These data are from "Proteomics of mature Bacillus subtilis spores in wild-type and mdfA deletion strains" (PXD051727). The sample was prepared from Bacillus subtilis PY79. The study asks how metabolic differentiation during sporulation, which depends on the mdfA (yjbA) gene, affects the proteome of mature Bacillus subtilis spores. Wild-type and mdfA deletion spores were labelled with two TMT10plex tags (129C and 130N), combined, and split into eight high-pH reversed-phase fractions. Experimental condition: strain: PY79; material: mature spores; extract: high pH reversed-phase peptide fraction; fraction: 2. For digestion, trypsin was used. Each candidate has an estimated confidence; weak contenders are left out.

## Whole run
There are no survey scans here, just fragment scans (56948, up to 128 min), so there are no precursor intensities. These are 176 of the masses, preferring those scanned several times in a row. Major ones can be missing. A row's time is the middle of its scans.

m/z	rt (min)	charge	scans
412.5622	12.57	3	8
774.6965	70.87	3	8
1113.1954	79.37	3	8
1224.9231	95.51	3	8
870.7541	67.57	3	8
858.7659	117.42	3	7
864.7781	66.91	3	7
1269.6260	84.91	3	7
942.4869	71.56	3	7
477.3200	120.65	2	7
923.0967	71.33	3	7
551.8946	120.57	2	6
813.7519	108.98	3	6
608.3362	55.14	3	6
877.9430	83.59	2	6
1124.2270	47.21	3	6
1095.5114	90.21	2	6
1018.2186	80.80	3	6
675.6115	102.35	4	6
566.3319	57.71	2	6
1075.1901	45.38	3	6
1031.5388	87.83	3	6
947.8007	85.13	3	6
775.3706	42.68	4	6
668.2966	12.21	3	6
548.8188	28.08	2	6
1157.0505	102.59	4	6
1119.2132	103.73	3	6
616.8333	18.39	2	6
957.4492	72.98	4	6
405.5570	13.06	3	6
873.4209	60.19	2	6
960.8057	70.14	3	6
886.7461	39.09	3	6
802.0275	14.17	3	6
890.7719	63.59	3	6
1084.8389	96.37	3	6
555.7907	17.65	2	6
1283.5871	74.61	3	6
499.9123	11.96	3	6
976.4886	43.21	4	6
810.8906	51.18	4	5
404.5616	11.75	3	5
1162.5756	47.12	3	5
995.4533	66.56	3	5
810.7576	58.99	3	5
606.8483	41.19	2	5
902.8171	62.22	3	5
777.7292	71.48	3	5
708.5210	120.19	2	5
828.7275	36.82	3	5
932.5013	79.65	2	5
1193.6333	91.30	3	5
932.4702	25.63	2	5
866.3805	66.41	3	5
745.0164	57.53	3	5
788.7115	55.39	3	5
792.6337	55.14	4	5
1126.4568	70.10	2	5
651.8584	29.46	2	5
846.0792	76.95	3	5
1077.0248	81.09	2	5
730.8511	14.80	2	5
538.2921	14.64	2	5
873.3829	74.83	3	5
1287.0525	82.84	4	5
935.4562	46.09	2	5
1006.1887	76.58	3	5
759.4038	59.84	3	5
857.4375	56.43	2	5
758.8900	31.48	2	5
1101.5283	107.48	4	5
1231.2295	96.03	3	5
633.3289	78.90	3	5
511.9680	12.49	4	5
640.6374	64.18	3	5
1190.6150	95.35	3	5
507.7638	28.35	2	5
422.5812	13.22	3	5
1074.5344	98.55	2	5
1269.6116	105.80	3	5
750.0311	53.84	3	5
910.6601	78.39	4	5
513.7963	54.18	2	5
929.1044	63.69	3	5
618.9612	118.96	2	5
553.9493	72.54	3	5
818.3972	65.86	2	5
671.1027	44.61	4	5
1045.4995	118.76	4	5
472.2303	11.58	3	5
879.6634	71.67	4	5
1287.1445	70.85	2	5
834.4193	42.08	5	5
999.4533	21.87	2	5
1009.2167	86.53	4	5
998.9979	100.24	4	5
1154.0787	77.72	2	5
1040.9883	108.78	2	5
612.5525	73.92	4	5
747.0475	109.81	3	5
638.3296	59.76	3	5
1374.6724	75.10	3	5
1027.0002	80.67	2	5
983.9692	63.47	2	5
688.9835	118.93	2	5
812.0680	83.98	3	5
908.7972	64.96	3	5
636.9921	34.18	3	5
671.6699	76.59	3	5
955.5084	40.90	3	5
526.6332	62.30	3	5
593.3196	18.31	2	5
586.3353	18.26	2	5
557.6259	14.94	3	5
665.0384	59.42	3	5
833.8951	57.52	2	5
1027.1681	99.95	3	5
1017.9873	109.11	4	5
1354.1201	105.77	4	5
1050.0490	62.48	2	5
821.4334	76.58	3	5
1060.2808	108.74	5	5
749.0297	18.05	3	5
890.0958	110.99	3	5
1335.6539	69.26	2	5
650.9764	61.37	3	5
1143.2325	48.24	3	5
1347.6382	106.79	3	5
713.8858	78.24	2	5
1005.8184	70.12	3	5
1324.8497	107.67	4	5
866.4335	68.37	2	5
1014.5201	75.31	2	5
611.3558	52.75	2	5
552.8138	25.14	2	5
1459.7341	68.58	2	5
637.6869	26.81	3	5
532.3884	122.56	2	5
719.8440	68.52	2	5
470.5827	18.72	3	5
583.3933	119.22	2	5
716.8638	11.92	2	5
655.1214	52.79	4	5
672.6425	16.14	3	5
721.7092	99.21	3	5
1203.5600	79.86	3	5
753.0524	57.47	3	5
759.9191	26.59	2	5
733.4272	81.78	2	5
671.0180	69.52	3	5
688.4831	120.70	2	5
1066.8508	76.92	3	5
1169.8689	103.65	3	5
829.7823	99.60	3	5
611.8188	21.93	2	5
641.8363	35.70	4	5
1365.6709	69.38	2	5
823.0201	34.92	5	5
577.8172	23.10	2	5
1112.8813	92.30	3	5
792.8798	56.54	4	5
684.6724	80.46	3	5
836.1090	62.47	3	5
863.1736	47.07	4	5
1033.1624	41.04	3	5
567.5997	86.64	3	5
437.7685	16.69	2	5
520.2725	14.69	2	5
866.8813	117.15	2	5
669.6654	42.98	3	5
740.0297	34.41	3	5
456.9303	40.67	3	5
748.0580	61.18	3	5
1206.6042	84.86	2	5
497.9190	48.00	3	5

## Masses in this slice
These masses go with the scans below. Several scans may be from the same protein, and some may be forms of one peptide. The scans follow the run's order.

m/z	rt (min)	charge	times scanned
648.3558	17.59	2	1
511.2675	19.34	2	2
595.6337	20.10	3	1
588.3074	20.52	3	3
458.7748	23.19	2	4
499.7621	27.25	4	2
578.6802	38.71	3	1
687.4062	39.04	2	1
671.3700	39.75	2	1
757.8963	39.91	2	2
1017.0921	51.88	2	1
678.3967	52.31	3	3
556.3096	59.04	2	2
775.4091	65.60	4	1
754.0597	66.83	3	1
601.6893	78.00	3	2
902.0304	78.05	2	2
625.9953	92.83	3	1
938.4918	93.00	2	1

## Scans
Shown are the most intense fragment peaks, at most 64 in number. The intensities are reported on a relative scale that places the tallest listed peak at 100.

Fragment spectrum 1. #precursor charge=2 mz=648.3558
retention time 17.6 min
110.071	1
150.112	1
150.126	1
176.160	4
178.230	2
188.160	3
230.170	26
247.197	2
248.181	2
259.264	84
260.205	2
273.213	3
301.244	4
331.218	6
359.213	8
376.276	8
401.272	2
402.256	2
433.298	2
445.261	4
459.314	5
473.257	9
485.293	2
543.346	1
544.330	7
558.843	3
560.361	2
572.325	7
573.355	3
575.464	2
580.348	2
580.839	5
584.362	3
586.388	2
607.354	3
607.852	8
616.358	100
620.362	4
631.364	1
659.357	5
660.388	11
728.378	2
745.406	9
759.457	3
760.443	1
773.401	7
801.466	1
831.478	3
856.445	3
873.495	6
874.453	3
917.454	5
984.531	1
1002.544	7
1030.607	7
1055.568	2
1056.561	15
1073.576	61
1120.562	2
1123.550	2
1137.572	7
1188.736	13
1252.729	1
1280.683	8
Interpreted peaks: 616.358 p-CH4SO++; 230.170 whole tag; 660.388 y4-CH4SO; 473.257 b2; 745.406 a5; 376.276 y1; 359.213 b1; 773.401 b5; 544.330 a3; 572.325 b3; 873.495 y6-CH4SO; 331.218 a1; 459.314 y2-CH4SO; 659.357 b4; 445.261 a2; 573.355 y3-CH4SO; 759.457 y5-CH4SO; 631.364 a4
Rank 1: [TMT6plex]-ENVSNM[Oxidation]K[TMT6plex] (90%)

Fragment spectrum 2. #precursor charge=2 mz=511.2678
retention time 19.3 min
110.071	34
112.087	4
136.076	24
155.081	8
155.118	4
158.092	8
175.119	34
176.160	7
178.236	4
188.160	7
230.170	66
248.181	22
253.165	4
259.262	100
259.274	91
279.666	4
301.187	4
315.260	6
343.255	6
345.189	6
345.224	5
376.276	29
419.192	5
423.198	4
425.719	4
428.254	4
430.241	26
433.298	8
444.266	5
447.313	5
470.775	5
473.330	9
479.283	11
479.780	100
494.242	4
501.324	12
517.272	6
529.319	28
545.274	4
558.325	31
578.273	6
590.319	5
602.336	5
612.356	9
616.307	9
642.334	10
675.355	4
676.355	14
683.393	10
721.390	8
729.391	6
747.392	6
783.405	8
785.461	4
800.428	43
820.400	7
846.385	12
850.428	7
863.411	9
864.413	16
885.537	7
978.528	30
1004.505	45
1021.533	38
Interpreted peaks: 230.170 whole tag; 1021.533 p; 175.119 y1; 158.092 y1-NH3; 578.273 y5; 602.336 b4; 444.266 b2; 112.087 immonium R-NH3
Rank 1: [TMT6plex]-VDTGMNR (90%)
Further peaks fit a co-eluting peptide: [TMT6plex]-LADM[Oxidation]ATR (2+, m/z 511.78): 494.242 y4; 529.319 b3; 676.355 b4; 747.392 b5

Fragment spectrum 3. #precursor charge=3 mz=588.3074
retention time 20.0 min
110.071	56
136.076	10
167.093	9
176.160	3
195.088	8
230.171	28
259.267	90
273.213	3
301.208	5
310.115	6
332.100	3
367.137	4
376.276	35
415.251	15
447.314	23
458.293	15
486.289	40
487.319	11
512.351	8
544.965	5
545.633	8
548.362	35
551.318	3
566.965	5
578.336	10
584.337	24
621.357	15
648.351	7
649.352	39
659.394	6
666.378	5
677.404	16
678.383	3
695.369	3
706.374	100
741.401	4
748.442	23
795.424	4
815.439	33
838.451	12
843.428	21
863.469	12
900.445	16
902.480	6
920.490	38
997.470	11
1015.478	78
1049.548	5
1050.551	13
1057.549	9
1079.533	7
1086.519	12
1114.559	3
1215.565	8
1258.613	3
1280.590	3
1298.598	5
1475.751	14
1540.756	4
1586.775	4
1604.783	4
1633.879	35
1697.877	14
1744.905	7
Interpreted peaks: 706.374 b5; 1015.478 b8; 110.071 immonium H; 486.289 b3; 649.352 b4; 920.490 y7; 548.362 y3; 376.276 y1; 815.439 a6; 230.171 whole tag; 447.314 y2; 748.442 y5; 843.428 b6; 677.404 y4; 415.251 b2; 621.357 a4; 458.293 a3; 1086.519 b9; 863.469 y6; 997.470 b8-H2O; 136.076 immonium Y; 1057.549 y8; 167.093 int. GH-CO; 1215.565 b10; 195.088 int. GH; 310.115 int. HGD; 902.480 y7-H2O; 659.394 y4-H2O; 1298.598 b11-H2O; 301.208 b1; 367.137 int. GHGD; 273.213 a1; 678.383 a5
Rank 1: [TMT6plex]-ANAYGHGDAETAK[TMT6plex] (99%)

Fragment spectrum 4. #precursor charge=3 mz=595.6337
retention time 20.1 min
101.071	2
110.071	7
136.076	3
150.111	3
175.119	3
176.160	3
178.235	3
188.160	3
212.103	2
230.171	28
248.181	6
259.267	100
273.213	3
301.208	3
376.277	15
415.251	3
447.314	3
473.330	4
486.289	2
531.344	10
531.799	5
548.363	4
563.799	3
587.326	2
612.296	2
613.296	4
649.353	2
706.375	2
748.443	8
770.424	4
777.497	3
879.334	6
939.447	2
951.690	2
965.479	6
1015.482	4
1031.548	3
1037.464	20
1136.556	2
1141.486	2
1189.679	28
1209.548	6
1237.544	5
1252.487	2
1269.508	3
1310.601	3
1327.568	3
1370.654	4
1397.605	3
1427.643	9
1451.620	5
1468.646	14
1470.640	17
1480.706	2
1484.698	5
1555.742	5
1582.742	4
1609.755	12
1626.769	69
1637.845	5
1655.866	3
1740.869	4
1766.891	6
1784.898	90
Relative to scan 3, the neutral mass is about 21.98 Da heavier. Shared peaks include scan 3's b2, b3, b4, b5, y1, y2, y3 and y5. Shifted by that mass: that scan's b8 to 1037.464, b10 to 1237.544.
Interpreted peaks: 1784.898 p; 230.171 whole tag; 1037.464 b8; 376.277 y1; 748.443 y5; 110.071 immonium H; 1209.548 a10; 1484.698 y12; 1237.544 b10; 1370.654 y11; 548.363 y3; 136.076 immonium Y; 301.208 b1; 415.251 b2; 447.314 y2; 273.213 a1; 486.289 b3; 706.375 b5; 649.353 b4; 1136.556 y9
Rank 1: [TMT6plex]-ANAYGHGDAETAK[TMT6plex] and a sodium ion in place of a proton (+21.982 Da), position not fixed by the fragments (90%)

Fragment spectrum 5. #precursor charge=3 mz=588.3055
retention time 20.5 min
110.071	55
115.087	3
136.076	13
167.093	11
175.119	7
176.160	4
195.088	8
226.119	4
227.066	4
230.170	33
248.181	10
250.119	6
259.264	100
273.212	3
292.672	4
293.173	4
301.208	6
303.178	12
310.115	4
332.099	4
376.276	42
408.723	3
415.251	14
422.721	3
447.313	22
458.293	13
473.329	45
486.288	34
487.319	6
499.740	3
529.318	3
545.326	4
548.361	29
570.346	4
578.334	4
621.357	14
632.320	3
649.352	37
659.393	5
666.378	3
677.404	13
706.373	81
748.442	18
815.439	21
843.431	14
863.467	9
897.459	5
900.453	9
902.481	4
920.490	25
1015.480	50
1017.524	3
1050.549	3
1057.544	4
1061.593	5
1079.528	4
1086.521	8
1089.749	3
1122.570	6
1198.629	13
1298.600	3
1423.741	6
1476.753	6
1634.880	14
The same precursor as scan 3. Shared peaks include scan 3's y1, y2, y3, y4, y5, y6, y7 and y8.
Interpreted peaks: 706.373 b5; 110.071 immonium H; 1015.480 b8; 376.276 y1; 649.352 b4; 486.288 b3; 230.170 whole tag; 548.361 y3; 920.490 y7; 447.313 y2; 815.439 a6; 748.442 y5; 415.251 b2; 621.357 a4; 843.431 b6; 136.076 immonium Y; 458.293 a3; 677.404 y4; 167.093 int. GH-CO; 863.467 y6; 900.453 b7; 195.088 int. GH; 1086.521 b9; 301.208 b1; 659.393 y4-H2O; 310.115 int. HGD; 902.481 y7-H2O; 1057.544 y8; 1298.600 b11-H2O; 273.212 a1; 632.320 b4-NH3
Rank 1: [TMT6plex]-ANAYGHGDAETAK[TMT6plex] (90%)

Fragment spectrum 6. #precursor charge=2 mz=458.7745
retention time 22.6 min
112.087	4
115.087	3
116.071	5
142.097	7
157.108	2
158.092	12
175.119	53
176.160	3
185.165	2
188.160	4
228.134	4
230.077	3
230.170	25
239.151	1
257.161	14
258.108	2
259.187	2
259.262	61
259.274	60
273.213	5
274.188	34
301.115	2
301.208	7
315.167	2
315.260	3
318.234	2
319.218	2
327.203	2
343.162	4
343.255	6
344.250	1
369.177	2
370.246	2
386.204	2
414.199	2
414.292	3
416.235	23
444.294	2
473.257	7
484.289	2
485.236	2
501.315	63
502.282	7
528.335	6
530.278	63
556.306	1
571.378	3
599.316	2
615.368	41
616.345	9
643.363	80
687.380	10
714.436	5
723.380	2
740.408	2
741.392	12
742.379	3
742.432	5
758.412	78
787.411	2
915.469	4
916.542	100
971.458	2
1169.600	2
Interpreted peaks: 916.542 p; 643.363 b5; 501.315 y5; 530.278 b4; 175.119 y1; 615.368 a5; 274.188 y2; 230.170 whole tag; 416.235 b2; 257.161 y2-NH3; 158.092 y1-NH3; 616.345 y6; 301.208 b1; 502.282 a4; 473.257 b3; 742.432 b6; 714.436 a6; 273.213 a1; 228.134 int. GGL; 112.087 immonium R-NH3; 343.162 int. DGGL; 230.077 int. DGG; 599.316 y6-NH3; 370.246 y3-NH3; 484.289 y5-NH3; 327.203 int. GGLV; 444.294 y4; 157.108 y1-H2O
Rank 1: [TMT6plex]-ADGGLVR (99%)

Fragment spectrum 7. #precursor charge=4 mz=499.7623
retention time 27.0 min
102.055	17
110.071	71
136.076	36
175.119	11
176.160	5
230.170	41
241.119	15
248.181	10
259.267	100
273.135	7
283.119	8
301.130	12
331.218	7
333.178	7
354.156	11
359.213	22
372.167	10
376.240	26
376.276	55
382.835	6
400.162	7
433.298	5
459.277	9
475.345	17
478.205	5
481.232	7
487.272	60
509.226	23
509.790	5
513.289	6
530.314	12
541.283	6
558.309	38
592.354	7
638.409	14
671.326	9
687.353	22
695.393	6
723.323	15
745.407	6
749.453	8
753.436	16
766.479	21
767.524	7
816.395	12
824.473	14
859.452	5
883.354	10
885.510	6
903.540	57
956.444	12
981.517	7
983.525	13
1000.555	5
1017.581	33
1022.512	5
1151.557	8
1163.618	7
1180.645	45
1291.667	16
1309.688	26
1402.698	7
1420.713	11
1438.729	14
Interpreted peaks: 110.071 immonium H; 487.272 b2; 903.540 y5; 1180.645 y7; 230.170 whole tag; 558.309 b3; 136.076 immonium Y; 1017.581 y6; 1309.688 y8; 687.353 b4; 359.213 b1; 766.479 y4; 102.055 immonium E; 1291.667 y8-H2O; 1438.729 y9; 816.395 b5; 530.314 a3; 175.119 y1; 354.156 int. HSF-H2O; 1420.713 y9-H2O; 372.167 int. HSF; 459.277 a2; 749.453 y4-NH3; 1163.618 y7-NH3; 331.218 a1; 541.283 b3-NH3; 1000.555 y6-NH3
Rank 1: [TMT6plex]-EQAEEYNHSFK[TMT6plex]R (99%)

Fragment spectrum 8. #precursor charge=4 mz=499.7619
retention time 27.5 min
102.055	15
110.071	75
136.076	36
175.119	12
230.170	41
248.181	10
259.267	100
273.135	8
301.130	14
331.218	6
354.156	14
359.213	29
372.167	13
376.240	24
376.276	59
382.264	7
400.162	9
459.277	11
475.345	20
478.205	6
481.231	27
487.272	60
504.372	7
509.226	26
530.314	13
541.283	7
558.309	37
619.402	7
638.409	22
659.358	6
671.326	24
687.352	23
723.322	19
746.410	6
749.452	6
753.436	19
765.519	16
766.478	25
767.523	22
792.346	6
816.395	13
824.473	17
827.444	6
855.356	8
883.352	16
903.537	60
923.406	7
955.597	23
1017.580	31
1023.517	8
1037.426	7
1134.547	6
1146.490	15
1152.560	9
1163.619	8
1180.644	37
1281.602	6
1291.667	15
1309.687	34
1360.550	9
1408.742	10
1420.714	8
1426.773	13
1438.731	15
The same precursor as scan 7. Recurring here: scan 7's b5, y1, y4, y5, y6, y7, y8 and y9.
Interpreted peaks: 110.071 immonium H; 487.272 b2; 903.537 y5; 230.170 whole tag; 558.309 b3; 1180.644 y7; 136.076 immonium Y; 1309.687 y8; 1017.580 y6; 359.213 b1; 766.478 y4; 687.352 b4; 1438.731 y9; 102.055 immonium E; 1291.667 y8-H2O; 354.156 int. HSF-H2O; 816.395 b5; 530.314 a3; 372.167 int. HSF; 175.119 y1; 459.277 a2; 1420.714 y9-H2O; 1163.619 y7-NH3; 541.283 b3-NH3; 749.452 y4-NH3; 331.218 a1; 659.358 a4
Rank 1: [TMT6plex]-EQAEEYNHSFK[TMT6plex]R (99%)

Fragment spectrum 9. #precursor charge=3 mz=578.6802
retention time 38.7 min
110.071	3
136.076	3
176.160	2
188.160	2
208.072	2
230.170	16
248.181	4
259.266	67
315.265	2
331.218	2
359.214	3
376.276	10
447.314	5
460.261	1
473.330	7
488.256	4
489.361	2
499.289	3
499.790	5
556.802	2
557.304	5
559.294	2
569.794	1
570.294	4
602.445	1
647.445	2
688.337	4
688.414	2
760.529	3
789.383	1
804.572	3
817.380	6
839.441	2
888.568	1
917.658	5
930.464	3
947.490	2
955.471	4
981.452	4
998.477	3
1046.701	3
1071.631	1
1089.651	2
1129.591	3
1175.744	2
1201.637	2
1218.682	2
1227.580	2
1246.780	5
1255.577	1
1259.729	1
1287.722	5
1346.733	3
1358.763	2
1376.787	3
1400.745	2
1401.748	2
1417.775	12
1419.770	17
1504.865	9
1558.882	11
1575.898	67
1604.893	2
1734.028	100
Interpreted peaks: 1734.028 p; 230.170 whole tag; 376.276 y1; 817.380 b5; 1246.780 y7; 917.658 y4; 447.314 y2; 1287.722 b7; 688.337 b4; 488.256 b2; 359.214 b1; 1046.701 y5; 930.464 b6; 804.572 y3; 688.414 y8++; 1175.744 y6; 1358.763 b8; 331.218 a1; 559.294 b3; 789.383 a5; 1259.729 a7; 460.261 a2
Rank 1: [TMT6plex]-EEAEELK[TMT6plex]AK[TMT6plex] (90%)

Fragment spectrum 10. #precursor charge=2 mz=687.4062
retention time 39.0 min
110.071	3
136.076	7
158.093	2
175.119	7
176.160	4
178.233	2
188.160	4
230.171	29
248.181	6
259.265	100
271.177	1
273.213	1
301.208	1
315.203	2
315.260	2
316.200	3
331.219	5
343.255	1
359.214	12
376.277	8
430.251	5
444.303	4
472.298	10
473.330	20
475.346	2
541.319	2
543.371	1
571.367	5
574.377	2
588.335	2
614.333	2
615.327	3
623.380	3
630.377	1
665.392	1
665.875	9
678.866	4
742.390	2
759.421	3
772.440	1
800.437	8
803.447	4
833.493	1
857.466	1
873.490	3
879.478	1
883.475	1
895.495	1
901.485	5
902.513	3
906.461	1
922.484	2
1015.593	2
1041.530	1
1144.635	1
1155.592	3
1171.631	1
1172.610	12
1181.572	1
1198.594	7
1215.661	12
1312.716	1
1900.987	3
Interpreted peaks: 230.171 whole tag; 473.330 y2; 359.214 b1; 472.298 b2; 376.277 y1; 800.437 b5; 331.219 a1; 571.367 b3; 901.485 b6; 803.447 y5; 444.303 a2; 873.490 a6; 902.513 y6; 574.377 y3; 1015.593 y7; 543.371 a3; 883.475 b6-H2O; 772.440 a5
Rank 1: [TMT6plex]-ELVDNTPK[TMT6plex] (99%)

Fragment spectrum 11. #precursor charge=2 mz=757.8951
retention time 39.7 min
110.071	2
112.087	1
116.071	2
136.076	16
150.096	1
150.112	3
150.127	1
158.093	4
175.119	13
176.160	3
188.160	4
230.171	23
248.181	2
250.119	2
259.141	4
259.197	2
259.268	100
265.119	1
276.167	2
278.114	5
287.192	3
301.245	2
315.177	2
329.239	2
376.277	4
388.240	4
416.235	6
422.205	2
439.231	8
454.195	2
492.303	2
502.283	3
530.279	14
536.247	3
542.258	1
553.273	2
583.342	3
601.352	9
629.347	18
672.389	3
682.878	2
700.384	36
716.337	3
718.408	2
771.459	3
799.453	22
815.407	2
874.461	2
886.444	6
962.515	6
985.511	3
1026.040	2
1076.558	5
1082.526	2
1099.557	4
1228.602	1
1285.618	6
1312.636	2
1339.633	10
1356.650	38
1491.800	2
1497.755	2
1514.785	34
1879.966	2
Interpreted peaks: 700.384 b5; 1514.785 p; 230.171 whole tag; 799.453 b6; 629.347 b4; 136.076 immonium Y; 530.279 b3; 175.119 y1; 601.352 a4; 439.231 y3; 416.235 b2; 962.515 b7; 886.444 y7; 1076.558 b8; 278.114 int. YN; 388.240 a2; 259.141 y2-NH3; 1099.557 y9; 158.093 y1-NH3; 985.511 y8; 716.337 y5; 287.192 b1; 536.247 y4-NH3; 502.283 a3; 771.459 a6; 672.389 a5; 422.205 y3-NH3; 553.273 y4; 815.407 y6; 276.167 y2; 259.197 a1; 250.119 int. YN-CO; 1082.526 y9-NH3; 112.087 immonium R-NH3; 1228.602 y10; 265.119 int. YT
Rank 1: [TMT6plex]-GENVAVYNYTR (99%)

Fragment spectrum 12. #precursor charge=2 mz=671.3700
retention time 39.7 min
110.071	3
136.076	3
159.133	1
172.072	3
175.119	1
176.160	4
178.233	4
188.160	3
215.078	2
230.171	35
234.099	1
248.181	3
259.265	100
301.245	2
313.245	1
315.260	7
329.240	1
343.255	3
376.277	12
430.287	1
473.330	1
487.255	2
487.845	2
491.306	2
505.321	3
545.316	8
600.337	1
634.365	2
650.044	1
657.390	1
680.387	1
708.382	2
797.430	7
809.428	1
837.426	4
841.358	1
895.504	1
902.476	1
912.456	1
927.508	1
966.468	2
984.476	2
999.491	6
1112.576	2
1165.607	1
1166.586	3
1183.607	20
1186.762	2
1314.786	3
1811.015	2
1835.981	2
Interpreted peaks: 230.171 whole tag; 376.277 y1; 545.316 b3; 315.260 a1; 797.430 y4; 999.491 y6; 837.426 b5; 343.255 b1; 136.076 immonium Y; 505.321 y2; 966.468 b6; 634.365 y3; 708.382 b4; 912.456 y5; 430.287 b2; 680.387 a4; 809.428 a5
Rank 1: [TMT6plex]-ISDYEEK[TMT6plex] (99%)

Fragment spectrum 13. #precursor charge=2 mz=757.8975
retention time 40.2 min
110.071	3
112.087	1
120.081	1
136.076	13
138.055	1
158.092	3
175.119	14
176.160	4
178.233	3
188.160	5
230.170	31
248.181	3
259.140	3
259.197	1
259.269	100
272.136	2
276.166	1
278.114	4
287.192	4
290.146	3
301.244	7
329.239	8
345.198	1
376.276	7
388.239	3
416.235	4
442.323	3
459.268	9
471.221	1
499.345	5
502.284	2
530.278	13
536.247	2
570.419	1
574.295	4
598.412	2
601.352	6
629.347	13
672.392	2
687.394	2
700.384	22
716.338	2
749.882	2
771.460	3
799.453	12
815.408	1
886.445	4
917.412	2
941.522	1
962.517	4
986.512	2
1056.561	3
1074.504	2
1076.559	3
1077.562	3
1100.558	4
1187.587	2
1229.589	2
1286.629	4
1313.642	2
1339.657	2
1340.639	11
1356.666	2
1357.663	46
Same precursor as scan 11. Recurring here: scan 11's b6, b7, b8, y1, y2, y5, y6 and y7.
Interpreted peaks: 230.170 whole tag; 700.384 b5; 175.119 y1; 629.347 b4; 530.278 b3; 136.076 immonium Y; 799.453 b6; 601.352 a4; 416.235 b2; 886.445 y7; 287.192 b1; 962.517 b7; 158.092 y1-NH3; 388.239 a2; 259.140 y2-NH3; 1077.562 b8 isotope; 771.460 a6; 1076.559 b8; 502.284 a3; 716.338 y5; 536.247 y4-NH3; 672.392 a5; 276.166 y2; 815.408 y6; 259.197 a1; 112.087 immonium R-NH3
Rank 1: [TMT6plex]-GENVAVYNYTR (99%)

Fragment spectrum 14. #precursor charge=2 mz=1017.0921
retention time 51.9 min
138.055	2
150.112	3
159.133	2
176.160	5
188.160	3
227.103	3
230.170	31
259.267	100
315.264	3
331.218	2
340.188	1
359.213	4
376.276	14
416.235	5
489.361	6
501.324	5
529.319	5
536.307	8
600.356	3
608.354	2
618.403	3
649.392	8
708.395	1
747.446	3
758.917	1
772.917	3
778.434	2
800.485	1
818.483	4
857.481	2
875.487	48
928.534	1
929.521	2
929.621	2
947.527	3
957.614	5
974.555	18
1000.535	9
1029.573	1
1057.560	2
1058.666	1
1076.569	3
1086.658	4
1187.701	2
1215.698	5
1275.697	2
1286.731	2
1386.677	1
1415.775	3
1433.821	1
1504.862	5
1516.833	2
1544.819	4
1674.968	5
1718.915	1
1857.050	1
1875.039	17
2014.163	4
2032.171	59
Interpreted peaks: 230.170 whole tag; 376.276 y1; 489.361 y2; 529.319 b3; 1674.968 y11; 1215.698 b7; 416.235 b2; 957.614 b5; 501.324 a3; 1504.862 y9; 1086.658 b6; 1544.819 b10; 359.213 b1; 818.483 y5; 600.356 b4; 1415.775 b9; 618.403 y3; 1076.569 y7; 947.527 y6; 772.917 b10++; 747.446 y4; 1516.833 a10; 929.621 a5; 331.218 a1; 929.521 y6-H2O; 1187.701 a7; 1286.731 b8; 608.354 b7++; 1058.666 a6; 708.395 b9++; 1433.821 y8
Rank 1: [TMT6plex]-EGIAK[TMT6plex]EEAEELK[TMT6plex] (99%)

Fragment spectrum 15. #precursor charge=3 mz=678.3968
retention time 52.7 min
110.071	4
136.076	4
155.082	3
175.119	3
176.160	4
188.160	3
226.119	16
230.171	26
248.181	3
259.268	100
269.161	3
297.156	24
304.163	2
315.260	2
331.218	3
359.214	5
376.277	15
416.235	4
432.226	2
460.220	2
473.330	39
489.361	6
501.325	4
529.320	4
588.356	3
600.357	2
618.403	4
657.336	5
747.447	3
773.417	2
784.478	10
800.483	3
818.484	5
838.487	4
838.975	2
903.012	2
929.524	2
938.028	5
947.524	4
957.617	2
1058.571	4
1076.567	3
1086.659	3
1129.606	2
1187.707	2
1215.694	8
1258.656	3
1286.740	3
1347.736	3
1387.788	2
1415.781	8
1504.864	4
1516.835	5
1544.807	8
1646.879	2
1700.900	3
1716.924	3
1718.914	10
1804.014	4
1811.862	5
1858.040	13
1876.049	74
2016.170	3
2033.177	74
Same neutral mass as scan 14, in a different charge state. Shared peaks include that scan's y1, y2, y3, y4, y5, y6, y7 and y9.
Interpreted peaks: 2033.177 p; 230.171 whole tag; 376.277 y1; 1215.694 b7; 1415.781 b9; 489.361 y2; 359.214 b1; 818.484 y5; 416.235 b2; 501.325 a3; 529.320 b3; 618.403 y3; 947.524 y6; 1504.864 y9; 1086.659 b6; 331.218 a1; 1286.740 b8; 747.447 y4; 1076.567 y7; 929.524 y6-H2O; 1187.707 a7; 600.357 b4; 1387.788 a9; 957.617 b5
Rank 1: [TMT6plex]-EGIAK[TMT6plex]EEAEELK[TMT6plex] (99%)

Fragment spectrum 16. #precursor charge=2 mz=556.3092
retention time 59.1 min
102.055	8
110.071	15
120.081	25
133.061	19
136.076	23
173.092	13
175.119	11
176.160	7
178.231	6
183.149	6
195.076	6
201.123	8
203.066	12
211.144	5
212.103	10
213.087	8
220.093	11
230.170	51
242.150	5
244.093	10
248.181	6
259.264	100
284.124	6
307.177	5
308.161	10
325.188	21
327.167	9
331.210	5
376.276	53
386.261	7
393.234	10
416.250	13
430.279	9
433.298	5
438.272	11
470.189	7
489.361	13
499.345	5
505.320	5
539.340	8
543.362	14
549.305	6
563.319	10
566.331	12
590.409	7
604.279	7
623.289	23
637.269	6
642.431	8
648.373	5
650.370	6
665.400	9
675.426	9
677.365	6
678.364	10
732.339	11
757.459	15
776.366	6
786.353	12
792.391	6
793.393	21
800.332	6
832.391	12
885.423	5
Interpreted peaks: 325.188 b3; 133.061 y1; 203.066 y2-NH3; 566.331 b5; 220.093 y2; 438.272 b4; 212.103 b2; 308.161 b3-NH3; 665.400 b6; 195.076 b2-NH3; 549.305 b5-NH3; 648.373 b6-NH3; 307.177 b3-H2O
Rank 1: NPLLQVNISN (99%)

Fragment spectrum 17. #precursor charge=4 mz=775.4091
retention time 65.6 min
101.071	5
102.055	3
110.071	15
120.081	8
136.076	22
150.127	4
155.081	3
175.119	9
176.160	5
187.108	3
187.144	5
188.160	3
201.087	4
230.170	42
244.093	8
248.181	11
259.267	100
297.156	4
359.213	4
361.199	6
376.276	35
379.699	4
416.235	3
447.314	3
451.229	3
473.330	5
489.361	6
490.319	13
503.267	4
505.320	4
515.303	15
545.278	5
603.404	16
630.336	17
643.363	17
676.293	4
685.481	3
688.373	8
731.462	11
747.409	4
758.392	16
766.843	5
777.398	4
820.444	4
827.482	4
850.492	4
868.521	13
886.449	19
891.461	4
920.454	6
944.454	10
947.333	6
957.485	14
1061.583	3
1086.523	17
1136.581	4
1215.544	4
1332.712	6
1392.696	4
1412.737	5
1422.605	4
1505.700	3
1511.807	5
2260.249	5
Interpreted peaks: 230.170 whole tag; 376.276 y1; 886.449 b6; 643.363 b4; 1086.523 b8; 758.392 b5; 603.404 y3; 110.071 immonium H; 515.303 b3; 957.485 b7; 490.319 y2; 868.521 y5; 731.462 y4; 1511.807 y11; 1412.737 y10; 101.071 immonium Q; 359.213 b1; 102.055 immonium E; 416.235 b2
Rank 1: [TMT6plex]-EGVQDQAEVSVTIVSNDDIHQINK[TMT6plex] via the M+2 peak (98%)

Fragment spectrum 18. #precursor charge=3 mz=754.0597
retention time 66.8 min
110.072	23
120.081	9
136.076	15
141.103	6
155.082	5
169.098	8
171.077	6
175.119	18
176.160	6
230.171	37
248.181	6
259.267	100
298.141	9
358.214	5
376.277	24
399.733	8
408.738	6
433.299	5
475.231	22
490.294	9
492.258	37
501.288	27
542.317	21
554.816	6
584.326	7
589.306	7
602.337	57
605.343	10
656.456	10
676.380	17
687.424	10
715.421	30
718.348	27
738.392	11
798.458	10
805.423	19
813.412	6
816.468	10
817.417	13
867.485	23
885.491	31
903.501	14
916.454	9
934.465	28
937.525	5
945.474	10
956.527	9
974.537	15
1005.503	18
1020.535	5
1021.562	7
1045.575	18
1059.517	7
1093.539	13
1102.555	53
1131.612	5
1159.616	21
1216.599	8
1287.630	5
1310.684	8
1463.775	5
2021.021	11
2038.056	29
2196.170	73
Interpreted peaks: 230.171 whole tag; 718.348 b4; 542.317 y4; 175.119 y1; 817.417 b5; 945.474 b6; 589.306 b3; 1059.517 b7; 937.525 y8-NH3
Rank 1: [TMT6plex]-TEEEVQNVM[Oxidation]AILDRNPR via the M+1 peak (90%)

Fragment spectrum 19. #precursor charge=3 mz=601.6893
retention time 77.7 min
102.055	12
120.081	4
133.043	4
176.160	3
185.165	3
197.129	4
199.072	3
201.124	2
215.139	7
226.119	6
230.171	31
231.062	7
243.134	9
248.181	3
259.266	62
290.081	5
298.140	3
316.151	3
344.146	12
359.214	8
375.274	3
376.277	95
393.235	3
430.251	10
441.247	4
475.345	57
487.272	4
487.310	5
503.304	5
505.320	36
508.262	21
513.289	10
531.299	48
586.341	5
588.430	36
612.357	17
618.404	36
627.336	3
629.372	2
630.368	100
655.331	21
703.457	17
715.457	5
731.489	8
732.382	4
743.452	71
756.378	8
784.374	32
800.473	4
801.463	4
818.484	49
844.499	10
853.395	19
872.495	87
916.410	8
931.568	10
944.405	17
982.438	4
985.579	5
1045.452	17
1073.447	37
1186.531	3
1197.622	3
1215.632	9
Interpreted peaks: 630.368 b4; 376.277 y1; 872.495 b6; 743.452 b5; 475.345 y2; 818.484 y5; 531.299 b3; 588.430 y3; 230.171 whole tag; 612.357 b4-H2O; 703.457 y4; 102.055 immonium E; 344.146 int. LN[Deamidated]D; 844.499 a6; 513.289 b3-H2O; 430.251 b2; 931.568 y6; 243.134 int. LE; 1215.632 b9; 359.214 b1; 215.139 int. LE-CO; 231.062 int. N[Deamidated]D; 985.579 b7; 503.304 a3; 715.457 a5; 801.463 y5-NH3; 800.473 y5-H2O; 1197.622 b9-H2O; 201.124 int. TV
Rank 1: [TMT6plex]-EATVLELN[Deamidated]DLVK[TMT6plex] (99%)

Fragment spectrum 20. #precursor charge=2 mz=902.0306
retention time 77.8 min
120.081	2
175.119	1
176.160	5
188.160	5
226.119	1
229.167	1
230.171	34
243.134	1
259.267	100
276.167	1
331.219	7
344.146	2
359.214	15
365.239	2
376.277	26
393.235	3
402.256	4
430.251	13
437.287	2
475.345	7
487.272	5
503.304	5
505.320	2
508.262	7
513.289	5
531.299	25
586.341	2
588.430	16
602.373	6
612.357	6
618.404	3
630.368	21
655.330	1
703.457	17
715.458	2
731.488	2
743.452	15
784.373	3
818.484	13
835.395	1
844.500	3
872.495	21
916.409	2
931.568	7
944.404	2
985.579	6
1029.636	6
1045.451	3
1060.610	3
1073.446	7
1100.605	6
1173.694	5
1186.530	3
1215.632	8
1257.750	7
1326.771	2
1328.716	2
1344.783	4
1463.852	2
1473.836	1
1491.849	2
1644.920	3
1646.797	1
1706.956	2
Same neutral mass as scan 19, in a different charge state and at about the same time. Shared peaks include scan 19's b7, b9, y1, y2, y3, y4, y5 and y6.
Interpreted peaks: 230.171 whole tag; 376.277 y1; 531.299 b3; 872.495 b6; 630.368 b4; 703.457 y4; 588.430 y3; 743.452 b5; 359.214 b1; 818.484 y5; 430.251 b2; 1215.632 b9; 475.345 y2; 331.219 a1; 931.568 y6; 602.373 a4; 985.579 b7; 1100.605 b8; 612.357 b4-H2O; 513.289 b3-H2O; 1173.694 y8; 503.304 a3; 402.256 a2; 1060.610 y7; 844.500 a6; 344.146 int. LN[Deamidated]D; 715.458 a5; 1328.716 b10; 243.134 int. LE
Rank 1: [TMT6plex]-EATVLELN[Deamidated]DLVK[TMT6plex] (99%)

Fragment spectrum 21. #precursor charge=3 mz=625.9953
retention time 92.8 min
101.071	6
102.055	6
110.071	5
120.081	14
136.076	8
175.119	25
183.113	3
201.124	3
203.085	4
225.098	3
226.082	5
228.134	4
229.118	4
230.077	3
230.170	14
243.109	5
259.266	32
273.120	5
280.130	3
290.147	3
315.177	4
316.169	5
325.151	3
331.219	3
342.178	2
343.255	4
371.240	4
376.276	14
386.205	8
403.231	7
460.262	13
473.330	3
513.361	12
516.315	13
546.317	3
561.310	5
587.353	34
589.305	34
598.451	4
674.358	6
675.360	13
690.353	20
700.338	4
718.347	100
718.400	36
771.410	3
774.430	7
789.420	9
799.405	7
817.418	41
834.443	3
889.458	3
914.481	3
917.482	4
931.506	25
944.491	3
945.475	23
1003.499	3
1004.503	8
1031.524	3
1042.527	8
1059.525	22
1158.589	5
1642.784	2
Interpreted peaks: 718.347 b4; 817.418 b5; 718.400 y6; 589.305 b3; 587.353 y5; 175.119 y1; 931.506 y8; 945.475 b6; 1059.525 b7; 690.353 a4; 230.170 whole tag; 516.315 y4; 460.262 b2; 789.420 a5; 386.205 y3-NH3; 403.231 y3; 799.405 b5-H2O; 102.055 immonium E; 101.071 immonium Q; 243.109 int. QN; 561.310 a3; 273.120 y2-NH3; 316.169 int. MAI; 1158.589 b8; 203.085 int. MA; 228.134 int. VQ; 229.118 int. EV; 917.482 a6; 700.338 b4-H2O; 914.481 y8-NH3; 290.147 y2; 1031.524 a7; 331.219 b1; 201.124 int. EV-CO; 342.178 int. VQN
Rank 1: [TMT6plex]-TEEEVQNVMAILDR (99%)

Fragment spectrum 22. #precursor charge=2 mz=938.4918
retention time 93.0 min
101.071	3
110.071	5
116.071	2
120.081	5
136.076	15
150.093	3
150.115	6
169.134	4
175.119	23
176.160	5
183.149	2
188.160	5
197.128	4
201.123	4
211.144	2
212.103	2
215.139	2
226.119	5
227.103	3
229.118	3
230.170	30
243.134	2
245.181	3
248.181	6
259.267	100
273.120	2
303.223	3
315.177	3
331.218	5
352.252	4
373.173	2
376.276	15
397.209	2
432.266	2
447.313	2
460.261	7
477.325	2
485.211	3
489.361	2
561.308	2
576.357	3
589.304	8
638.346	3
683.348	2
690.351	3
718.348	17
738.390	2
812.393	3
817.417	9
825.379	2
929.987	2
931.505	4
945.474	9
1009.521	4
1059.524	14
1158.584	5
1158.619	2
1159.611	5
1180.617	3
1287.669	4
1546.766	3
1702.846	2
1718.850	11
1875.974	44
The same neutral mass as scan 21, at another charge and at about the same time. Recurring here: that scan's b3, b4, b5, b6, b7, b8, y1 and y8.
Interpreted peaks: 1875.974 p; 230.170 whole tag; 175.119 y1; 718.348 b4; 1059.524 b7; 817.417 b5; 945.474 b6; 589.304 b3; 460.261 b2; 331.218 b1; 1158.584 b8; 1287.669 y11; 931.505 y8; 690.351 a4; 303.223 a1; 101.071 immonium Q; 273.120 y2-NH3; 561.308 a3; 432.266 a2
Rank 1: [TMT6plex]-TEEEVQNVMAILDR (99%)

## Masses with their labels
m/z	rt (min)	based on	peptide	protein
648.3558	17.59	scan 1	[TMT6plex]-ENVSNM[Oxidation]K[TMT6plex]	alr1
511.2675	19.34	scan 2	[TMT6plex]-VDTGMNR	alr1
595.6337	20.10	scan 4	[TMT6plex]-ANAYGHGDAETAK[TMT6plex] and a sodium ion in place of a proton (+21.982 Da), position not fixed by the fragments	alr1
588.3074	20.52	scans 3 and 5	[TMT6plex]-ANAYGHGDAETAK[TMT6plex]	alr1
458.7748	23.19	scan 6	[TMT6plex]-ADGGLVR	yvaG
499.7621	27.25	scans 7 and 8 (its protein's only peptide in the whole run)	[TMT6plex]-EQAEEYNHSFK[TMT6plex]R	ybeY (rests on one peptide)
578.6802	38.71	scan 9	[TMT6plex]-EEAEELK[TMT6plex]AK[TMT6plex]	rplL
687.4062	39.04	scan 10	[TMT6plex]-ELVDNTPK[TMT6plex]	rplL
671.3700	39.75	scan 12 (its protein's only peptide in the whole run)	[TMT6plex]-ISDYEEK[TMT6plex]	ywlF (rests on one peptide)
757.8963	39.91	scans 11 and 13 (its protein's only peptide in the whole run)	[TMT6plex]-GENVAVYNYTR	gntZ (rests on one peptide)
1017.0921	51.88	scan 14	[TMT6plex]-EGIAK[TMT6plex]EEAEELK[TMT6plex]	rplL
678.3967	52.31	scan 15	[TMT6plex]-EGIAK[TMT6plex]EEAEELK[TMT6plex]	rplL
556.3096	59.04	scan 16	NPLLQVNISN	alr1
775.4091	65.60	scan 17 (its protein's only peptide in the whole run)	[TMT6plex]-EGVQDQAEVSVTIVSNDDIHQINK[TMT6plex] via the M+2 peak	ybeY (rests on one peptide)
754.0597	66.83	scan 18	[TMT6plex]-TEEEVQNVM[Oxidation]AILDRNPR via the M+1 peak	alr1
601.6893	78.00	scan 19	[TMT6plex]-EATVLELN[Deamidated]DLVK[TMT6plex]	rplL
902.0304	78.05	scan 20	[TMT6plex]-EATVLELN[Deamidated]DLVK[TMT6plex]	rplL
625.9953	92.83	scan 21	[TMT6plex]-TEEEVQNVMAILDR	alr1
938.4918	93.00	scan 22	[TMT6plex]-TEEEVQNVMAILDR	alr1

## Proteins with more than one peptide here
- Scans 1, 2, 3, 4, 5, 16, 18, 21 and 22: 6 peptides of Alanine racemase 1 (alr1, P10725). These scans cover residues 21-27, 42-54, 131-137, 142-158 and 380-389 of its 389 residues.
- Scans 7, 8 and 17: 2 peptides of Endoribonuclease YbeY (ybeY, P46347). These scans cover residues 33-56 and 103-114 of its 157 residues.
- Scans 9, 10, 14, 15, 19 and 20: 4 peptides of Large ribosomal subunit protein bL12 (rplL, P02394). These scans cover residues 14-25, 88-95 and 99-112 of its 123 residues.